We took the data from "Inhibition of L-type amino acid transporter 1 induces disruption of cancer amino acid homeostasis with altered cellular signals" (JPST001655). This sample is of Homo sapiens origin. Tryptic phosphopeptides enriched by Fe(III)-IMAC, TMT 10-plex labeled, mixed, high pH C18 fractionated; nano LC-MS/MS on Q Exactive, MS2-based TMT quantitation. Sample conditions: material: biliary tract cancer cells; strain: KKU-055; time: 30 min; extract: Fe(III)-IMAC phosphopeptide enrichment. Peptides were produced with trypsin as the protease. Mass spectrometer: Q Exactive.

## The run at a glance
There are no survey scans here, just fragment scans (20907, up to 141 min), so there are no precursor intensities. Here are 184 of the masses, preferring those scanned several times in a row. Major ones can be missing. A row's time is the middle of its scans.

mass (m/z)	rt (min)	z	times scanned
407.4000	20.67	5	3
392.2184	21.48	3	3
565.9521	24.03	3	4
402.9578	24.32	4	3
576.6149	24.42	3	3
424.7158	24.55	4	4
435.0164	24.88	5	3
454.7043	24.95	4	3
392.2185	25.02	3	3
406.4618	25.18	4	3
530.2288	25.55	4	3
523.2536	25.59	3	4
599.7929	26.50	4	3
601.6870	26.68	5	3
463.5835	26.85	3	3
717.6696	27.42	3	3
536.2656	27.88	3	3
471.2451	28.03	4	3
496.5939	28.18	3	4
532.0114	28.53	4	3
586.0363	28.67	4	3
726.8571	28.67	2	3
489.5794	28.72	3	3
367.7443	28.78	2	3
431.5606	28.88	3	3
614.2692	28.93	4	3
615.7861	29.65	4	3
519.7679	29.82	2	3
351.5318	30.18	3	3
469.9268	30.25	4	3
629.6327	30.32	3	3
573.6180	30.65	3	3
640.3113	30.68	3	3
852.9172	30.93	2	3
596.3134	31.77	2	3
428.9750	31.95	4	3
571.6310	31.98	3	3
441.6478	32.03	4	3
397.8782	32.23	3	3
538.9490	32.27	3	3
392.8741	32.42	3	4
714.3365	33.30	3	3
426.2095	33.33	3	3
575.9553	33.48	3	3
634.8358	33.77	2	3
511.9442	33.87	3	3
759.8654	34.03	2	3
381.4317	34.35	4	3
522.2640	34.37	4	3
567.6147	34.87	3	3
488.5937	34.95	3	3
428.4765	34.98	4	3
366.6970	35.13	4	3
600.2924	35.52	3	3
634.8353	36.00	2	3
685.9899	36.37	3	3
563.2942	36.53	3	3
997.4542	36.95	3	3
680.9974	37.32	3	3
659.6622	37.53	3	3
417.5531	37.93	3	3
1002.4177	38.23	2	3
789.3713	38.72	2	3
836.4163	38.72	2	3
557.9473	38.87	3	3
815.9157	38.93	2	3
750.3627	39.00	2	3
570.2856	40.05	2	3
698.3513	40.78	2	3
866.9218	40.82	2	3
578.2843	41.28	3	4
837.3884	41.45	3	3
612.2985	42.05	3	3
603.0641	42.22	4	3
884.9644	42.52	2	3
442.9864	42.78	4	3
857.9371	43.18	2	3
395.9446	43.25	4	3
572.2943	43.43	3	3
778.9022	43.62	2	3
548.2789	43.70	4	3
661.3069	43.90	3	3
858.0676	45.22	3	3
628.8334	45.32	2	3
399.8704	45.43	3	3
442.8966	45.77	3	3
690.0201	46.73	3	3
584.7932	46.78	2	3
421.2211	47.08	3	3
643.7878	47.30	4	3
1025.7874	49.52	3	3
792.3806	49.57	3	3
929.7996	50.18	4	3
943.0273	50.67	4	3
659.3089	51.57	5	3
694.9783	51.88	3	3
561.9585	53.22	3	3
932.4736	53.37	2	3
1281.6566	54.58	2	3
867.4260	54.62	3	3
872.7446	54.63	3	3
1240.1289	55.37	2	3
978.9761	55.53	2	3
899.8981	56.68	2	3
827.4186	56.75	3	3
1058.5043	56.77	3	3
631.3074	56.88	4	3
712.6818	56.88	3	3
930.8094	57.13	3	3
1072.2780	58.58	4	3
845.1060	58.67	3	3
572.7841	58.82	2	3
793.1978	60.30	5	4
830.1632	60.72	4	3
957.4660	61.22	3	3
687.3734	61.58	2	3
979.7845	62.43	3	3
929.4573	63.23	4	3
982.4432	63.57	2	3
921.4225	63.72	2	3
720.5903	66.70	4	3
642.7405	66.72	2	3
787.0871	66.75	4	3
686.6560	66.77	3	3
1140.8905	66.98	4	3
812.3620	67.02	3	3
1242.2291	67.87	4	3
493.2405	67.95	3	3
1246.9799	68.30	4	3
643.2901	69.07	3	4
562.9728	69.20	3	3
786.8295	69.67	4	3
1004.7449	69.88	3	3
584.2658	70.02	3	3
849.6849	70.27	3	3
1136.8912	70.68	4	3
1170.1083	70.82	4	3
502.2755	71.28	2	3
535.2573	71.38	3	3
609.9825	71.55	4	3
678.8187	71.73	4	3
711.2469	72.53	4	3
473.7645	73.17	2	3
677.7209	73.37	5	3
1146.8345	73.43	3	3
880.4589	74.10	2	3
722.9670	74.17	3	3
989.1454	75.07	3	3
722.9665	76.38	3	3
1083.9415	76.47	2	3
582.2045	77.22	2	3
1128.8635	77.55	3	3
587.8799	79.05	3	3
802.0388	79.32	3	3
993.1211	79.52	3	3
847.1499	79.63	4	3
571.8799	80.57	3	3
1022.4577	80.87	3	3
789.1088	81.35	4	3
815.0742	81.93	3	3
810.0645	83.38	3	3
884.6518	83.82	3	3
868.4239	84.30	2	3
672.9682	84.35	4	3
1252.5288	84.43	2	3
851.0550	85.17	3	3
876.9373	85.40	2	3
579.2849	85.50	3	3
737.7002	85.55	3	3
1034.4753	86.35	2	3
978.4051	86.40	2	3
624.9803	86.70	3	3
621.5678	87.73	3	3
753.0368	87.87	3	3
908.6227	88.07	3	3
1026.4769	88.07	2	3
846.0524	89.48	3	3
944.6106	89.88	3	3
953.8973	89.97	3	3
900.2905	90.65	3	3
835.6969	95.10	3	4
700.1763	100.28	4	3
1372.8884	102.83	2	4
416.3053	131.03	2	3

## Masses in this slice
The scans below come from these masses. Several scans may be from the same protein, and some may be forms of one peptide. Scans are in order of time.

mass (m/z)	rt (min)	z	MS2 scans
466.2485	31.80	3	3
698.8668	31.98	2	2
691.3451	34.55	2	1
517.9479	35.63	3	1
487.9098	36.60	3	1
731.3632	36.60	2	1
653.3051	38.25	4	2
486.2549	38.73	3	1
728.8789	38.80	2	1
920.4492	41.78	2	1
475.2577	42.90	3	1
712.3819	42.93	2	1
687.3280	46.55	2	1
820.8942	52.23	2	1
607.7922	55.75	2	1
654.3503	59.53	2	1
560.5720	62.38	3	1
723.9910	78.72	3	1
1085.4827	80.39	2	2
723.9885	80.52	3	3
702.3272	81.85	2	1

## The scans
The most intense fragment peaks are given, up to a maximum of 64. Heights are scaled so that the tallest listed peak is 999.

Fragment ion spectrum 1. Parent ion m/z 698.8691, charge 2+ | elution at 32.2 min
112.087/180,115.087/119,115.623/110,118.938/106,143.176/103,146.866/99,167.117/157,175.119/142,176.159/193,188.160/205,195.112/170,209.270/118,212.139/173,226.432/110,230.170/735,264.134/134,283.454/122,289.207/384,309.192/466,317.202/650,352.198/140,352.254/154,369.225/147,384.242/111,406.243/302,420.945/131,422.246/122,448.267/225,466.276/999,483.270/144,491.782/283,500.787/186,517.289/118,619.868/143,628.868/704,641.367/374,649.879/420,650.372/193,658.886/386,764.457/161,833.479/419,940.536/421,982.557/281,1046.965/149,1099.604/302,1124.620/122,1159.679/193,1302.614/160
Candidate sequences:
* [+229.1629]-SPPPRS[+79.9663]PPPR (high, 99%)
Protein: Nuclear envelope pore membrane protein POM 121 (POM121, Q96HA1)
Identified fragments:
y4: 466.28
cleaved tag: 230.17
b1: 317.20
precursor-98^2: 649.88
b6-98: 833.48
a1: 289.21
y9-98^2: 491.78
y9-98: 982.56
y4-18: 448.27
immonium R-17: 112.09
b5: 764.46
y3: 369.23
y1: 175.12
y3-17: 352.20

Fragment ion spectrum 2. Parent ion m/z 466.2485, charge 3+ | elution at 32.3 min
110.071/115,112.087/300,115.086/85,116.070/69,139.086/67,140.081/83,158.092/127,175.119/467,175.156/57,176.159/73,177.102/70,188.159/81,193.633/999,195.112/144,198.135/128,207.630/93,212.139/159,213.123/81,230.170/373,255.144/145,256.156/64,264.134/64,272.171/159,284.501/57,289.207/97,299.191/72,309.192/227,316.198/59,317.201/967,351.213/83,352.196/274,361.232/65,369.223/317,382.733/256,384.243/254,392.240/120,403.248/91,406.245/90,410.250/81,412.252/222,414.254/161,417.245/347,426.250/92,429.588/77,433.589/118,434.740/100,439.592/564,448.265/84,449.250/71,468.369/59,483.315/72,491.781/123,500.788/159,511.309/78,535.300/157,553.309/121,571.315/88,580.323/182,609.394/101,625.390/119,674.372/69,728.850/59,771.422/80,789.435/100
The same neutral mass as scan 1, in a different charge state and at about the same time. Shared peaks include scan 1's b1, y1 and y3.
Candidate sequences:
* [+229.1629]-SPPPRS[+79.9663]PPPR (high, 99%)
Protein: Nuclear envelope pore membrane protein POM 121 (POM121, Q96HA1)
Identified fragments:
b1: 317.20
y1: 175.12
cleaved tag: 230.17
b6-98^2: 417.25
y3: 369.22
immonium R-17: 112.09
y3-17: 352.20
b5^2: 382.73
b2: 414.25
y2: 272.17
y5-98: 535.30
y2-17: 255.14
y1-17: 158.09
y9-98^2: 491.78
precursor-98^3: 433.59
a1: 289.21
y4-18: 448.27
y3-18: 351.21
b3: 511.31
a3: 483.32
y4-17: 449.25

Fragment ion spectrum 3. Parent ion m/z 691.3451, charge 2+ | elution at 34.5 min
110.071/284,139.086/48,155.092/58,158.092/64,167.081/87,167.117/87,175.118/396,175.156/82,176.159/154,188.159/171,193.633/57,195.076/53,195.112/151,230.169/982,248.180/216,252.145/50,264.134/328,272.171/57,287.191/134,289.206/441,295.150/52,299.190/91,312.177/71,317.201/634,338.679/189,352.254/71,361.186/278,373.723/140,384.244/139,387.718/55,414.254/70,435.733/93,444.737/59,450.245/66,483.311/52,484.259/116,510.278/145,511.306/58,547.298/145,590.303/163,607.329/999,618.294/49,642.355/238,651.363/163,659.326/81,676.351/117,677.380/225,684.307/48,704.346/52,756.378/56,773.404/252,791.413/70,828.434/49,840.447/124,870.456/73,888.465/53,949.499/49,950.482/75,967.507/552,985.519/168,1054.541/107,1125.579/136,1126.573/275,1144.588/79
Candidate sequences:
* [+229.1629]-SPPPS[+79.9663]PPTHR (high, 99%)
Protein: Nuclear envelope pore membrane protein POM 121 (POM121, Q96HA1)
Identified fragments:
y5: 607.33
cleaved tag: 230.17
b1: 317.20
y9-98: 967.51
a1: 289.21
y1: 175.12
immonium H: 110.07
y7-98: 773.40
precursor-98^2: 642.36
b5-98: 677.38
y6-98^2: 338.68
y5-17: 590.30
int(PP): 195.11
y4: 510.28
y6-98: 676.35
y9-98^2: 484.26
y8-98^2: 435.73
int(PP-28): 167.12
y8-98: 870.46
y2: 312.18
b2: 414.25
y1-17: 158.09
b3: 511.31
y2-17: 295.15
a3: 483.31

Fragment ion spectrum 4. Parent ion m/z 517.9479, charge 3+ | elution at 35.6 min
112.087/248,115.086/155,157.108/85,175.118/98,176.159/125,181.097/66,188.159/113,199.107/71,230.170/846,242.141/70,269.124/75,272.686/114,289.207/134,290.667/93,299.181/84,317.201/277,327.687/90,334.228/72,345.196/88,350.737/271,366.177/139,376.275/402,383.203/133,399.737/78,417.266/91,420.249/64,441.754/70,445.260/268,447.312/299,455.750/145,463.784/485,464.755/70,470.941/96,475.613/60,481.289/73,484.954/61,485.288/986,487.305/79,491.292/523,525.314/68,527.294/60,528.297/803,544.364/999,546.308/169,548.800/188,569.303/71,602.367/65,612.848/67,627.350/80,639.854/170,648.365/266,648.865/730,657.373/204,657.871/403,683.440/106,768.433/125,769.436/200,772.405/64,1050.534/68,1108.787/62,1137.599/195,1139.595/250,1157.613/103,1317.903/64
Candidate sequences:
* [+229.1629]-SQT[+79.9663]PERPAK[+229.1629] (high, 99%)
Protein: Nuclear envelope pore membrane protein POM 121 (POM121, Q96HA1) (or a close relative)
Identified fragments:
y3: 544.36
precursor-98^3: 485.29
cleaved tag: 230.17
b3-98: 528.30
y6^2: 463.78
y1: 376.28
y2: 447.31
b1: 317.20
y4^2: 350.74
b2: 445.26
immonium R-17: 112.09
b6-98^2: 455.75
a1: 289.21
int(PER): 383.20
y3^2: 272.69
y4-17: 683.44
a2: 417.27

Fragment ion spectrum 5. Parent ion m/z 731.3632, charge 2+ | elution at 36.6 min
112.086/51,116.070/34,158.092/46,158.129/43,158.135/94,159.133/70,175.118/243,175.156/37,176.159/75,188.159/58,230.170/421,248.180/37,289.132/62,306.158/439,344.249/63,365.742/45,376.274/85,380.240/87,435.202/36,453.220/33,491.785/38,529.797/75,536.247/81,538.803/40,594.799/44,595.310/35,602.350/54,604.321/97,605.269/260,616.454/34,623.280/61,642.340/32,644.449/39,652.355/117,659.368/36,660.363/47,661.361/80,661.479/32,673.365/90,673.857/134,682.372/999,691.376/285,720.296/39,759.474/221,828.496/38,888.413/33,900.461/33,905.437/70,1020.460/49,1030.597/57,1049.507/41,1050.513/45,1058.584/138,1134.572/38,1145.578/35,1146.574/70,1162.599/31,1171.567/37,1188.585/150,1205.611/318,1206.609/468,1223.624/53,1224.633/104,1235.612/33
Candidate sequences:
* [+229.1629]-GK[+229.1629]DS[+79.9663]TEMR (high, 98%)
Protein: Importin subunit alpha-1 (KPNA2, P52292)
Identified fragments:
precursor-98^2: 682.37
y2: 306.16
cleaved tag: 230.17
y5-98: 605.27
y1: 175.12
b3: 759.47
b6-98: 1058.58
y4: 536.25
b6-98^2: 529.80
y2-17: 289.13
immonium R-17: 112.09
y1-17: 158.09
b2: 644.45
y6-98: 720.30
b4-98: 828.50
y3: 435.20
b7-98^2: 595.31
a2: 616.45

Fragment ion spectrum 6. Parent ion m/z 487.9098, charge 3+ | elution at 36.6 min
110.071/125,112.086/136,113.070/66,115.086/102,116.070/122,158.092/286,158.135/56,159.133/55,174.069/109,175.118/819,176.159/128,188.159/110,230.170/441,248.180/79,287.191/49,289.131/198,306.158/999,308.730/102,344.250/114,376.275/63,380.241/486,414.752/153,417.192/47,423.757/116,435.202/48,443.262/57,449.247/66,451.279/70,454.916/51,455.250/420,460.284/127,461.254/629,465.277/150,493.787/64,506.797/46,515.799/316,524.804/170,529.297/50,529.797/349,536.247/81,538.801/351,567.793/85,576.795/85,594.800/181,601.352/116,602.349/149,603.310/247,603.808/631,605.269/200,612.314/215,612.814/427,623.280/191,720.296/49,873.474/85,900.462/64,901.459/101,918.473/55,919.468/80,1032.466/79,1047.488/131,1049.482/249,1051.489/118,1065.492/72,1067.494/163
The same neutral mass as scan 5, at another charge and at about the same time. Shared peaks include that scan's y1, y2, y3 and y4.
Candidate sequences:
* [+229.1629]-GK[+229.1629]DS[+79.9663]TEMR (fairly high, 90%)
* [+229.1629]-GK[+229.1629]DST[+79.9663]EMR (very low, 5%)
Too few site-determining ions to place the modification firmly.
Protein: Importin subunit alpha-1 (KPNA2, P52292)
Identified fragments under the best match:
y2: 306.16
y1: 175.12
b3^2: 380.24
cleaved tag: 230.17
precursor-98^3: 455.25
b6-98^2: 529.80
y1-17: 158.09
y5-98: 605.27
y2-17: 289.13
b4-98^2: 414.75
b5-98^2: 465.28
immonium R-17: 112.09
y4: 536.25
b1: 287.19
y6-98: 720.30
y3: 435.20
y3-18: 417.19

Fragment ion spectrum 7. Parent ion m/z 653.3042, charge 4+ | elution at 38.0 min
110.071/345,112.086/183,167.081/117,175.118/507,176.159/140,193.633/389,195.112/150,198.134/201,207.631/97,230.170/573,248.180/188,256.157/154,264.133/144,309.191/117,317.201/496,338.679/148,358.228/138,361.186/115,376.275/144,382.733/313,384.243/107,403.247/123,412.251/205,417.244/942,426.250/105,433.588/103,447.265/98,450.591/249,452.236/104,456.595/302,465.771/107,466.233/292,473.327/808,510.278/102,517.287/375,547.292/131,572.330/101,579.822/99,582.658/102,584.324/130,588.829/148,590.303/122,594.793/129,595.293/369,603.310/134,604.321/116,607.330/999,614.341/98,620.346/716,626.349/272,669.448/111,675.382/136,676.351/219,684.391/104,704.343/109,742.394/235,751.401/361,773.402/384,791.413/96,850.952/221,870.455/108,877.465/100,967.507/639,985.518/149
Candidate sequences: not identified

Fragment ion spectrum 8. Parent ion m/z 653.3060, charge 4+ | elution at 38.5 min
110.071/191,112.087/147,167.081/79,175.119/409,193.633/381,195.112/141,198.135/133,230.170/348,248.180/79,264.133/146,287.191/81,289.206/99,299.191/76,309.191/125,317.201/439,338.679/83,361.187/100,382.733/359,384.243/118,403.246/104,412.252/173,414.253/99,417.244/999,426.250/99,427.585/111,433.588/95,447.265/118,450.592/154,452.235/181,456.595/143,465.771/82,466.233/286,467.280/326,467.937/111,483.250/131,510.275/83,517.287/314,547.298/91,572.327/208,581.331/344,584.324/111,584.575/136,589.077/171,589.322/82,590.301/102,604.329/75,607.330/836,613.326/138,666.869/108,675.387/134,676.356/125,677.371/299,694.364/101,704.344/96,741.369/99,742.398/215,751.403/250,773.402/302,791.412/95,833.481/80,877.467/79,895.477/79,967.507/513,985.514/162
Candidate sequences: no reliable match

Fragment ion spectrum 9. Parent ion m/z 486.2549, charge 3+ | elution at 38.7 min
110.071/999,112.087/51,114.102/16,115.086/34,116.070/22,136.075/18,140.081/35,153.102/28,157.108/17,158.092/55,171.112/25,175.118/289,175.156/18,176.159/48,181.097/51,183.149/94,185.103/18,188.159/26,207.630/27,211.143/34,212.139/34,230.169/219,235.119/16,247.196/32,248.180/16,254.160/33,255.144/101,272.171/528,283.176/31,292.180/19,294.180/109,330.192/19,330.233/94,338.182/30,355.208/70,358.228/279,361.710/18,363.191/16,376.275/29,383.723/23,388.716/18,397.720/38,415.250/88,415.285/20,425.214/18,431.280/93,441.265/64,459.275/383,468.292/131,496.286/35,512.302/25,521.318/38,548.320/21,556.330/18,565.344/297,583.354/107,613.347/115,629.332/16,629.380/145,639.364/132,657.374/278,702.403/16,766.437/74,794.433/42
Candidate sequences:
* [+229.1629]-QTPTHPLT[+79.9663]PR (high, 99%)
Protein: Origin recognition complex subunit 1 (ORC1, Q13415)
Identified fragments:
immonium H: 110.07
y2: 272.17
b2: 459.28
y5-98: 565.34
y1: 175.12
b1: 358.23
b4: 657.37
cleaved tag: 230.17
a4: 629.38
b4-18: 639.36
y4-98: 468.29
y2-17: 255.14
int(PL-28): 183.15
a1: 330.23
a2: 431.28
a5: 766.44
y3-98: 355.21
b2-18: 441.27
y1-17: 158.09
immonium R-17: 112.09
b5: 794.43
b5^2: 397.72
int(PL): 211.14
y2-18: 254.16
y5-98^2: 283.18
b3: 556.33
b5-18^2: 388.72
y1-18: 157.11
y6-98: 702.40
int(HP): 235.12

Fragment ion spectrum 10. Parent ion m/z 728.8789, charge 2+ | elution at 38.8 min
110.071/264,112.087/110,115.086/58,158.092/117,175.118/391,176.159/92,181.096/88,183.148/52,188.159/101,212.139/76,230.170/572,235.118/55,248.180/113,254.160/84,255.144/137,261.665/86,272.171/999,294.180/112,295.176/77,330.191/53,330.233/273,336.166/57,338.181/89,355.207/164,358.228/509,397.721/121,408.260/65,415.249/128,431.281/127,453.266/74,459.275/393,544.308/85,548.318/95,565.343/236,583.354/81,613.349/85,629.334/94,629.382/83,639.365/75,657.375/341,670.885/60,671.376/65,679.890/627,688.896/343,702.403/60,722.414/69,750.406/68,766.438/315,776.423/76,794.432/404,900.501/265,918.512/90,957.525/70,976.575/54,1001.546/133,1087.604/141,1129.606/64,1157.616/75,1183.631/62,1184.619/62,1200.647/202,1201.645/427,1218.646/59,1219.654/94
The same neutral mass as scan 9, at another charge and at about the same time. Recurring here: scan 9's b1, b2, b4, b5, b5^2, y1 and y2.
Candidate sequences:
* [+229.1629]-QTPTHPLT[+79.9663]PR (high, 99%)
Protein: Origin recognition complex subunit 1 (ORC1, Q13415)
Identified fragments:
y2: 272.17
precursor-98^2: 679.89
cleaved tag: 230.17
b1: 358.23
b5: 794.43
b2: 459.28
y1: 175.12
b4: 657.38
a5: 766.44
a1: 330.23
y8-98: 900.50
immonium H: 110.07
y5-98: 565.34
y3-98: 355.21
b8-98: 1087.60
y2-17: 255.14
y9-98: 1001.55
a2: 431.28
b5^2: 397.72
y1-17: 158.09
immonium R-17: 112.09
b8-98^2: 544.31
y2-18: 254.16
a4: 629.38
b5-18: 776.42
b4-18: 639.37
y6-98: 702.40
int(PTH): 336.17
int(HP): 235.12

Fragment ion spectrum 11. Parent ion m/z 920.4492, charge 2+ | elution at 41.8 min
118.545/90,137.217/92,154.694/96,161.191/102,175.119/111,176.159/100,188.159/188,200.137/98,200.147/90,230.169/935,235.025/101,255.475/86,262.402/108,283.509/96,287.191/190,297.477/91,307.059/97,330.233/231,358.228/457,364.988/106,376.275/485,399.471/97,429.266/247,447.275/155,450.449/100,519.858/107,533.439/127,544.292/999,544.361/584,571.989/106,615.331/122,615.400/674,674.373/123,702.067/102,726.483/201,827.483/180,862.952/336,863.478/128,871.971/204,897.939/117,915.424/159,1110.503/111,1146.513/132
Candidate sequences:
* [+229.1629]-GAAN[+0.9840]AS[+79.9663]GSSPDAPAK[+229.1629] (medium, 80%)
Protein: Triple functional domain protein (TRIO, O75962), if the peptide is right
Identified fragments:
b4: 544.29
cleaved tag: 230.17
y4: 615.40
y3: 544.36
y1: 376.28
b2: 358.23
b3: 429.27
a2: 330.23
b1: 287.19
y6: 827.48
b5: 615.33

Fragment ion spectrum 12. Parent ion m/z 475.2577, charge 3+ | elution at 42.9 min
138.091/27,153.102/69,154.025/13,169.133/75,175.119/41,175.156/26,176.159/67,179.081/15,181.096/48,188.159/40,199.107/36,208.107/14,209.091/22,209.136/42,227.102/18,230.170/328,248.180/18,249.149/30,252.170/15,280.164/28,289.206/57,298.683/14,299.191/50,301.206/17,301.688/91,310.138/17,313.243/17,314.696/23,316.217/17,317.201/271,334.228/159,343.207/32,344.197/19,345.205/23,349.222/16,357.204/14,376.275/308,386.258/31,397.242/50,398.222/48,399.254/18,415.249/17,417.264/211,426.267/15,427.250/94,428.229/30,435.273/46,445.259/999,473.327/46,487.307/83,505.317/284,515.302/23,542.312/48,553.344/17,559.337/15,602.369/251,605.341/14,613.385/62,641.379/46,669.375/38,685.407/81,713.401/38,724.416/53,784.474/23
Candidate sequences:
* [+229.1629]-SQPVT[+79.9663]PEK[+229.1629] (high, 99%)
Protein: Telomeric repeat-binding factor 1 (TERF1, P54274)
Identified fragments:
b2: 445.26
cleaved tag: 230.17
y1: 376.28
y2: 505.32
b1: 317.20
y3: 602.37
a2: 417.26
b2-18: 427.25
y3^2: 301.69
y2-18: 487.31
y4-98: 685.41
a4: 613.39
a1: 289.21
b5-98: 724.42
b3: 542.31
b4: 641.38
int(PE-28): 199.11
y4-98^2: 343.21
b2-17: 428.23
y5-98: 784.47
int(PE-18): 209.09
int(PE): 227.10

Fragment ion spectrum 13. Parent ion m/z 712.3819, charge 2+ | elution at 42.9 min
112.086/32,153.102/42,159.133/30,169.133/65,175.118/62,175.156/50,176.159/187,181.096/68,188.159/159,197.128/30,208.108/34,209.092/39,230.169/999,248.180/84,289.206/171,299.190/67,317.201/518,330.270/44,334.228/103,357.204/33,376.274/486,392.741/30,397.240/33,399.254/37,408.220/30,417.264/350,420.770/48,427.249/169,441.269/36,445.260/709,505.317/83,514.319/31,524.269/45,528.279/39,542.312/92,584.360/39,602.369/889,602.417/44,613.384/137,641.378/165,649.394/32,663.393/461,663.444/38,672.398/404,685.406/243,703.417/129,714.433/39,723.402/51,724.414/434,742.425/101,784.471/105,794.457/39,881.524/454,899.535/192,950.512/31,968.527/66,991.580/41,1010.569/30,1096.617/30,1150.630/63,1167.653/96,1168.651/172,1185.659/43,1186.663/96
Same neutral mass as scan 12, at another charge and at about the same time. The peaks in common include scan 12's b1, b2, b3, b4, y1, y2 and y3.
Candidate sequences:
* [+229.1629]-SQPVT[+79.9663]PEK[+229.1629] (high, 99%)
Protein: Telomeric repeat-binding factor 1 (TERF1, P54274)
Identified fragments:
cleaved tag: 230.17
y3: 602.37
b2: 445.26
b1: 317.20
y1: 376.27
precursor-98^2: 663.39
y6-98: 881.52
b5-98: 724.41
a2: 417.26
y4-98: 685.41
a1: 289.21
b2-18: 427.25
b4: 641.38
a4: 613.38
y5-98: 784.47
b3: 542.31
y2: 505.32
int(PV-28): 169.13
y3-18: 584.36
y6-98^2: 441.27
a3: 514.32
b7-98: 950.51
y5-98^2: 392.74
int(PV): 197.13

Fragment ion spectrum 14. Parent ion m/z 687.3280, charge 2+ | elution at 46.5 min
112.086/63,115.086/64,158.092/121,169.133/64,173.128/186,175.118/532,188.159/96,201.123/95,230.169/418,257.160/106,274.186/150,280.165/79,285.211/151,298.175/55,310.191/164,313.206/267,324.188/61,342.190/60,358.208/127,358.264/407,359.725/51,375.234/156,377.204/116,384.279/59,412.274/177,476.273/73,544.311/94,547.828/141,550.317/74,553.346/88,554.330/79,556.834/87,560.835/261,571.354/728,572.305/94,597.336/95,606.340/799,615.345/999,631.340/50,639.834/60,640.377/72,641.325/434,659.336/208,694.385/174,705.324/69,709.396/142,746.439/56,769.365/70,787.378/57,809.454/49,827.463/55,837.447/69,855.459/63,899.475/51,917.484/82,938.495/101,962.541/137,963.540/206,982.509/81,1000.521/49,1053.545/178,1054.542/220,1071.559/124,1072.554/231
Candidate sequences:
* [+229.1629]-M[+15.9949]VC[+57.0215]S[+79.9663]PVTVR (high, 99%)
Protein: Nuclear envelope pore membrane protein POM 121 (POM121, Q96HA1) (or a close relative)
Identified fragments:
y5: 571.35
y1: 175.12
cleaved tag: 230.17
b2-64: 412.27
y3: 375.23
y2: 274.19
y3-17: 358.21
y1-17: 158.09
b1: 377.20
y2-17: 257.16
b3-64: 572.31
y5-18: 553.35
y5-17: 554.33
int(PVT-18): 280.17
b2: 476.27
y6-98: 640.38
b4-98: 705.32
immonium R-17: 112.09
int(PVT): 298.18
y8-98: 899.48

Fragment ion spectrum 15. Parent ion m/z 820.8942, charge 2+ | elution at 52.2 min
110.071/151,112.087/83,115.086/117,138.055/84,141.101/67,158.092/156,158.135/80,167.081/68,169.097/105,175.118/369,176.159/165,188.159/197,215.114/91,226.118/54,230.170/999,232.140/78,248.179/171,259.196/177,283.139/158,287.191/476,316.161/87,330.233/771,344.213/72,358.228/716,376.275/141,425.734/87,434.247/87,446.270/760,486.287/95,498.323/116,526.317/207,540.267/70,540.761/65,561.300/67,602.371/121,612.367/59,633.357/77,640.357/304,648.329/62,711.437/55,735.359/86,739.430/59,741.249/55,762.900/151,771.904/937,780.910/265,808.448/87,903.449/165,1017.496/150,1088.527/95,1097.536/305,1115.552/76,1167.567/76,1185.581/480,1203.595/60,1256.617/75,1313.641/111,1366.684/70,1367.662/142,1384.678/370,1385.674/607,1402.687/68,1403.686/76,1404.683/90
Candidate sequences:
* [+229.1629]-GAPANVS[+79.9663]SSDLTGR (fairly high, 95%)
Protein: Casein kinase I isoform epsilon (CSNK1E, P49674)
Identified fragments:
cleaved tag: 230.17
precursor-98^2: 771.90
a2: 330.23
y4: 446.27
b2: 358.23
y12-98: 1185.58
b1: 287.19
y1: 175.12
b10-98: 1097.54
b5: 640.36
b4: 526.32
a1: 259.20
y9-98: 903.45
int(PAN): 283.14
y1-17: 158.09
y10-98: 1017.50
a4: 498.32
int(AP): 169.10
y11-98: 1088.53
y2-17: 215.11
b7-98: 808.45
y3-17: 316.16
y7: 735.36
immonium R-17: 112.09
y2: 232.14
y13-98: 1256.62
y5: 561.30
int(AP-28): 141.10
y6: 648.33
a5: 612.37
b6: 739.43
a6: 711.44

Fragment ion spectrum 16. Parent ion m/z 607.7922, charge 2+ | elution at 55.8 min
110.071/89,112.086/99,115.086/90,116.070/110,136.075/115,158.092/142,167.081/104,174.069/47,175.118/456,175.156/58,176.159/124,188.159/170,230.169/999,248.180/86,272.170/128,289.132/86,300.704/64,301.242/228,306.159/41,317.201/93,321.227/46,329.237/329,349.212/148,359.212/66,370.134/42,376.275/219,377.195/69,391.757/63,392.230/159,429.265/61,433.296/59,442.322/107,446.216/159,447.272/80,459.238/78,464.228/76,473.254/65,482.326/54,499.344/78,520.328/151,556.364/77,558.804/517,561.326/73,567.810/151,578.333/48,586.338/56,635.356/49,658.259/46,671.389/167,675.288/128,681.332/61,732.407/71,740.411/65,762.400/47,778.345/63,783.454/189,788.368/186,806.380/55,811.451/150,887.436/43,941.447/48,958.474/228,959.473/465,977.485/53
Candidate sequences:
* [+229.1629]-VLGGDS[+79.9663]AMR (high, 99%)
Protein: Phosphorylated adapter RNA export protein (PHAX, Q9H814)
Identified fragments:
cleaved tag: 230.17
precursor-98^2: 558.80
y1: 175.12
b1: 329.24
a1: 301.24
y8-98: 788.37
b5: 671.39
y4-98: 446.22
b7-98: 811.45
y1-17: 158.09
y7-98: 675.29
b2: 442.32
immonium R-17: 112.09
y2-17: 289.13
b3: 499.34
b4: 556.36
y3: 377.20
b6-98: 740.41
y2: 306.16

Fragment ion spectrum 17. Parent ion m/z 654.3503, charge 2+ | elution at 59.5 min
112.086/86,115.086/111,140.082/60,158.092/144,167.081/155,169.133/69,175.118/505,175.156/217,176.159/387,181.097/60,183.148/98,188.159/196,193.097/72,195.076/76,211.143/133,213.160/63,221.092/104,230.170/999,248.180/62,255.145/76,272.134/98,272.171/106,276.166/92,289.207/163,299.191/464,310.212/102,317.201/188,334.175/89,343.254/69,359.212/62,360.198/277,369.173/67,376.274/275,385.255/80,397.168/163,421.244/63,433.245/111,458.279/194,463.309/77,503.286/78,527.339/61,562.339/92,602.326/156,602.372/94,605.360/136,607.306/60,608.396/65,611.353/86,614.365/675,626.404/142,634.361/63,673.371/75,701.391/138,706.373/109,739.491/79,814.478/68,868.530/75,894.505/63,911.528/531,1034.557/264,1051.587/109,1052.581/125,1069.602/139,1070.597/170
Candidate sequences:
* [+229.1629]-S[+79.9663]PLVLEANR (high, 99%)
Protein: Ubiquitin carboxyl-terminal hydrolase BAP1 (BAP1, Q92560)
Identified fragments:
cleaved tag: 230.17
y8: 911.53
y1: 175.12
y3: 360.20
b1: 397.17
y5: 602.33
y1-17: 158.09
y6: 701.39
precursor-98^2: 605.36
b4: 706.37
int(PLV): 310.21
y2-17: 272.13
immonium R-17: 112.09
y7: 814.48
a1: 369.17
b4-98: 608.40
y8-17: 894.51
b3: 607.31

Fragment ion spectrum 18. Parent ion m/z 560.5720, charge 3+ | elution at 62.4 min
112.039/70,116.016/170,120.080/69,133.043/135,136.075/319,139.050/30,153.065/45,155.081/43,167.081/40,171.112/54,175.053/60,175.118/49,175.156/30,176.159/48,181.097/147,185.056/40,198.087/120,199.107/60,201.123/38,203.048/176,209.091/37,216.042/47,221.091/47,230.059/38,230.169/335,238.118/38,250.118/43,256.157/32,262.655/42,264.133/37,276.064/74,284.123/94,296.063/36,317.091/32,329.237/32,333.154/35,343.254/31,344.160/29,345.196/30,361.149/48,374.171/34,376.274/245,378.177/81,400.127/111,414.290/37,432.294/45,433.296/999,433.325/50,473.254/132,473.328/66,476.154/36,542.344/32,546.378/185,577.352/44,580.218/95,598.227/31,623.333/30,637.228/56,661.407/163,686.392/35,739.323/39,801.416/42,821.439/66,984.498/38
Candidate sequences:
* [+42.0106]-C[+57.0215]NT[+79.9663]PTYC[+57.0215]DLGK[+229.1629] (fairly high, 95%)
Protein: Non-selective voltage-gated ion channel VDAC3 (VDAC3, Q9Y277)
Identified fragments:
y2: 433.30
cleaved tag: 230.17
immonium Y: 136.08
y1: 376.27
y3: 546.38
b1: 203.05
y4: 661.41
int(PT-18): 181.10
immonium C(cam): 133.04
b3-98: 400.13
int(C[+57.0215]D): 276.06
y5: 821.44
a1: 175.05
int(PT): 199.11
int(PTYC[+57.0215]D): 637.23
int(LG): 171.11
y6: 984.50
int(NT[+79.9663]): 296.06
b2: 317.09
b5-98: 598.23

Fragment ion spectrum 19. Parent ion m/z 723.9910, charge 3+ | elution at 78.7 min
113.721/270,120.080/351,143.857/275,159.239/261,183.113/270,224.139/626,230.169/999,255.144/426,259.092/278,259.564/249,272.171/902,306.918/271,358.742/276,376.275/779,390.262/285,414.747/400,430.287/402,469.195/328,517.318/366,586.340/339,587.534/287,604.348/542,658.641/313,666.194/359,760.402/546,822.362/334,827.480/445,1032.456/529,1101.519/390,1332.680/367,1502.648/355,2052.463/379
Candidate sequences:
* [+229.1629]-TVSSS[+79.9663]SLPS[+79.9663]LEEYEPR (low, 45%)
* [+229.1629]-TVSSSS[+79.9663]LPS[+79.9663]LEEYEPR (low, 45%)
Too few site-determining ions to place the modification firmly.
Protein: Probable helicase with zinc finger domain (HELZ, P42694)
Identified fragments under the best match:
cleaved tag: 230.17
y2: 272.17
b6-98: 760.40
b4: 604.35
y2-17: 255.14
b2: 430.29
y9-98: 1101.52
b3: 517.32
b4-18: 586.34
y6: 822.36

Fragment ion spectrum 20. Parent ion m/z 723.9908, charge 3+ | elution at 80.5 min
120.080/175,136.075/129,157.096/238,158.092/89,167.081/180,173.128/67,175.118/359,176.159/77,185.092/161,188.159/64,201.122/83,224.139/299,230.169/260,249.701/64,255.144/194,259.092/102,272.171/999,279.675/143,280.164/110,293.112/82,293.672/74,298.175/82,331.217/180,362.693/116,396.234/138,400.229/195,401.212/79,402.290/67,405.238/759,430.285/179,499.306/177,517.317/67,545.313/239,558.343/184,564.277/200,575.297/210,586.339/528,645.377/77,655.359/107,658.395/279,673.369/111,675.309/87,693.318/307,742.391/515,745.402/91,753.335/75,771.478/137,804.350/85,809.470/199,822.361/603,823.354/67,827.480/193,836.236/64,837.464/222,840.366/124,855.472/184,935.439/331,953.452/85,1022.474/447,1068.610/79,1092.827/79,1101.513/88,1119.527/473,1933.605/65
Candidate sequences:
* [+229.1629]-TVSS[+79.9663]SS[+79.9663]LPSLEEYEPR (medium, 75%)
* [+229.1629]-TVS[+79.9663]SSS[+79.9663]LPSLEEYEPR (very low, 10%)
* [+229.1629]-TVSS[+79.9663]S[+79.9663]SLPSLEEYEPR (very low, 5%)
Too few site-determining ions to place the modification firmly.
Protein: Probable helicase with zinc finger domain (HELZ, P42694)
Identified fragments under the best match:
y2: 272.17
y6: 822.36
b4-98: 586.34
y9: 1119.53
y8: 1022.47
y1: 175.12
y7: 935.44
y5: 693.32
cleaved tag: 230.17
int(PS-28): 157.10
y4: 564.28
y2-17: 255.14
int(PS-18): 167.08
b1: 331.22
b2: 430.29
b3-18: 499.31
int(PS): 185.09
immonium Y: 136.08
b6-98: 840.37
b5-98: 673.37
int(LPS-18): 280.16
int(EE): 259.09
y1-17: 158.09
y9-18: 1101.51
y5-18: 675.31
y6-18: 804.35
b7-98: 953.45
int(SL): 201.12
int(EY): 293.11
int(LPS): 298.18
y3: 401.21
b5-18: 753.34
a2: 402.29
b3: 517.32
int(SL-28): 173.13

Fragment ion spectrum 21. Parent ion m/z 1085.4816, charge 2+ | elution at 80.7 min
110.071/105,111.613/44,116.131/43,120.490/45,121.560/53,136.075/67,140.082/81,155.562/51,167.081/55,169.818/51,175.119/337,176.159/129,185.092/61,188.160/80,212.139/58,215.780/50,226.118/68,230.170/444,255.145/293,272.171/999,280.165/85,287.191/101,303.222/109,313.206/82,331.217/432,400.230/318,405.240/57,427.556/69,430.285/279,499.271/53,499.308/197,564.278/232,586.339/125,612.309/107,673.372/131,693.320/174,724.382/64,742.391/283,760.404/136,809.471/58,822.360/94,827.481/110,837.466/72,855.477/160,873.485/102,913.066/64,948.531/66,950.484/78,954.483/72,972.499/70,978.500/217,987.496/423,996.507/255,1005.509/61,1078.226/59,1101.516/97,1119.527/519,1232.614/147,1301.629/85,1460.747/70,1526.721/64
Candidate sequences:
* [+229.1629]-TVS[+79.9663]SSS[+79.9663]LPSLEEYEPR (low, 55%)
* [+229.1629]-TVSSS[+79.9663]S[+79.9663]LPSLEEYEPR (very low, 15%)
* [+229.1629]-TVSS[+79.9663]SS[+79.9663]LPSLEEYEPR (very low, 10%)
* [+229.1629]-TVS[+79.9663]SSSLPS[+79.9663]LEEYEPR (very low, 10%)
Too few site-determining ions to place the modification firmly.
Protein: Probable helicase with zinc finger domain (HELZ, P42694)
Identified fragments under the best match:
y2: 272.17
y9: 1119.53
cleaved tag: 230.17
b1: 331.22
y1: 175.12
y2-17: 255.15
b2: 430.29
y4: 564.28
b3-98: 499.31
y5: 693.32
y10: 1232.61
b5-98: 673.37
b4-98: 586.34
a1: 303.22
y9-18: 1101.52
y6: 822.36
y11-98: 1301.63
immonium Y: 136.08
int(PS): 185.09
int(PS-18): 167.08

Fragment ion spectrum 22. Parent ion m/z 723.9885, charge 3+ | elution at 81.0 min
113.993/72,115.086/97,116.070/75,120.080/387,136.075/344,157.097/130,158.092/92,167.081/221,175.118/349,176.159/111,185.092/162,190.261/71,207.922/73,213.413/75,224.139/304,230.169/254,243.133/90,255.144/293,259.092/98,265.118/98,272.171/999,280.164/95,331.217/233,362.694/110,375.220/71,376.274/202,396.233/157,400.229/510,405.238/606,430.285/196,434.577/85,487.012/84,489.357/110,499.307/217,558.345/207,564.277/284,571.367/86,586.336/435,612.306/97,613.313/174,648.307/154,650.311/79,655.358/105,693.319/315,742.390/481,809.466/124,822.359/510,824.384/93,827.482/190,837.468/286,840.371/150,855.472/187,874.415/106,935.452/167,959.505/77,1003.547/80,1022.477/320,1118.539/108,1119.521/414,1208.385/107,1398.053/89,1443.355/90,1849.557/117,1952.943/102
Candidate sequences:
* [+229.1629]-TVS[+79.9663]SSS[+79.9663]LPSLEEYEPR (low, 40%)
* [+229.1629]-TVS[+79.9663]SS[+79.9663]SLPSLEEYEPR (very low, 25%)
* [+229.1629]-TVSS[+79.9663]SS[+79.9663]LPSLEEYEPR (very low, 10%)
* [+229.1629]-TVSS[+79.9663]S[+79.9663]SLPSLEEYEPR (very low, 10%)
Too few site-determining ions to place the modification firmly.
Protein: Probable helicase with zinc finger domain (HELZ, P42694)
Identified fragments under the best match:
y2: 272.17
y6: 822.36
b4-98: 586.34
y9: 1119.52
y1: 175.12
immonium Y: 136.08
y8: 1022.48
y5: 693.32
y2-17: 255.14
y4: 564.28
cleaved tag: 230.17
b1: 331.22
int(PS-18): 167.08
b3-98: 499.31
b2: 430.29
y7: 935.45
int(PS): 185.09
b6-98: 840.37
int(PS-28): 157.10
int(EE): 259.09
y1-17: 158.09
int(LE): 243.13

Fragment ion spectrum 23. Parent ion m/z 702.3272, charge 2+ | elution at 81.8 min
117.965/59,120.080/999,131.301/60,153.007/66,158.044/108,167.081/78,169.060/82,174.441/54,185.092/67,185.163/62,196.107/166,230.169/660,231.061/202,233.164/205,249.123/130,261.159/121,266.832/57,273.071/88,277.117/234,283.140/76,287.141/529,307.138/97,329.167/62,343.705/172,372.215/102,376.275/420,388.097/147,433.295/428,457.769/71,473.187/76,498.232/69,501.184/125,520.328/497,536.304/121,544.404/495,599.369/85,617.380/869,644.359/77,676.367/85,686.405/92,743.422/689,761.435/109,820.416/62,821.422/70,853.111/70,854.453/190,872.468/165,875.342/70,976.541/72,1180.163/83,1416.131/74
Candidate sequences: unassigned

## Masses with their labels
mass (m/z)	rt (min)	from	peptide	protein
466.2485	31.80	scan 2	[+229.1629]-SPPPRS[+79.9663]PPPR	POM121
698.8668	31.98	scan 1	[+229.1629]-SPPPRS[+79.9663]PPPR	POM121
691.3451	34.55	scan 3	[+229.1629]-SPPPS[+79.9663]PPTHR	POM121
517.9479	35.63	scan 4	[+229.1629]-SQT[+79.9663]PERPAK[+229.1629]	POM121 (or a close relative)
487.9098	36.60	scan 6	[+229.1629]-GK[+229.1629]DS[+79.9663]TEMR (site uncertain)	KPNA2
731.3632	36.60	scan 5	[+229.1629]-GK[+229.1629]DS[+79.9663]TEMR	KPNA2
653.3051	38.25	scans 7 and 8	unknown	-
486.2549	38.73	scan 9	[+229.1629]-QTPTHPLT[+79.9663]PR	ORC1
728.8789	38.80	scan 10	[+229.1629]-QTPTHPLT[+79.9663]PR	ORC1
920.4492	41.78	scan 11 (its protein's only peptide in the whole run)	[+229.1629]-GAAN[+0.9840]AS[+79.9663]GSSPDAPAK[+229.1629] (uncertain)	TRIO, if the peptide is right (rests on one peptide)
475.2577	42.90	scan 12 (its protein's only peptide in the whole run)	[+229.1629]-SQPVT[+79.9663]PEK[+229.1629]	TERF1 (rests on one peptide)
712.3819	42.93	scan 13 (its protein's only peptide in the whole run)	[+229.1629]-SQPVT[+79.9663]PEK[+229.1629]	TERF1 (rests on one peptide)
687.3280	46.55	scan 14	[+229.1629]-M[+15.9949]VC[+57.0215]S[+79.9663]PVTVR	POM121 (or a close relative)
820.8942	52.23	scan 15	[+229.1629]-GAPANVS[+79.9663]SSDLTGR	CSNK1E
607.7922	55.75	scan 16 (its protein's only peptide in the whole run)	[+229.1629]-VLGGDS[+79.9663]AMR	PHAX (rests on one peptide)
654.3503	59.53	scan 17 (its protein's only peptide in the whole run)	[+229.1629]-S[+79.9663]PLVLEANR	BAP1 (rests on one peptide)
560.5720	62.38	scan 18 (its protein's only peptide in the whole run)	[+42.0106]-C[+57.0215]NT[+79.9663]PTYC[+57.0215]DLGK[+229.1629]	VDAC3 (rests on one peptide)
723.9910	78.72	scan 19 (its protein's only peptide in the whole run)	[+229.1629]-TVSSS[+79.9663]SLPS[+79.9663]LEEYEPR (site uncertain)	HELZ (rests on one peptide)
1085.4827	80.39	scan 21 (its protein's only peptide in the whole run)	[+229.1629]-TVS[+79.9663]SSS[+79.9663]LPSLEEYEPR (site uncertain)	HELZ (rests on one peptide)
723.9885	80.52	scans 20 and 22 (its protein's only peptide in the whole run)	[+229.1629]-TVSS[+79.9663]SS[+79.9663]LPSLEEYEPR (site uncertain)	HELZ (rests on one peptide)
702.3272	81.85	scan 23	unknown	-

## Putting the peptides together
- Scans 1, 2, 3, 4 and 14: 4 peptides of Nuclear envelope pore membrane protein POM 121 (POM121, Q96HA1). These scans cover residues 174-193, 266-274 and 445-453 of its 1249 residues. 2 of the peptides could also come from a close relative.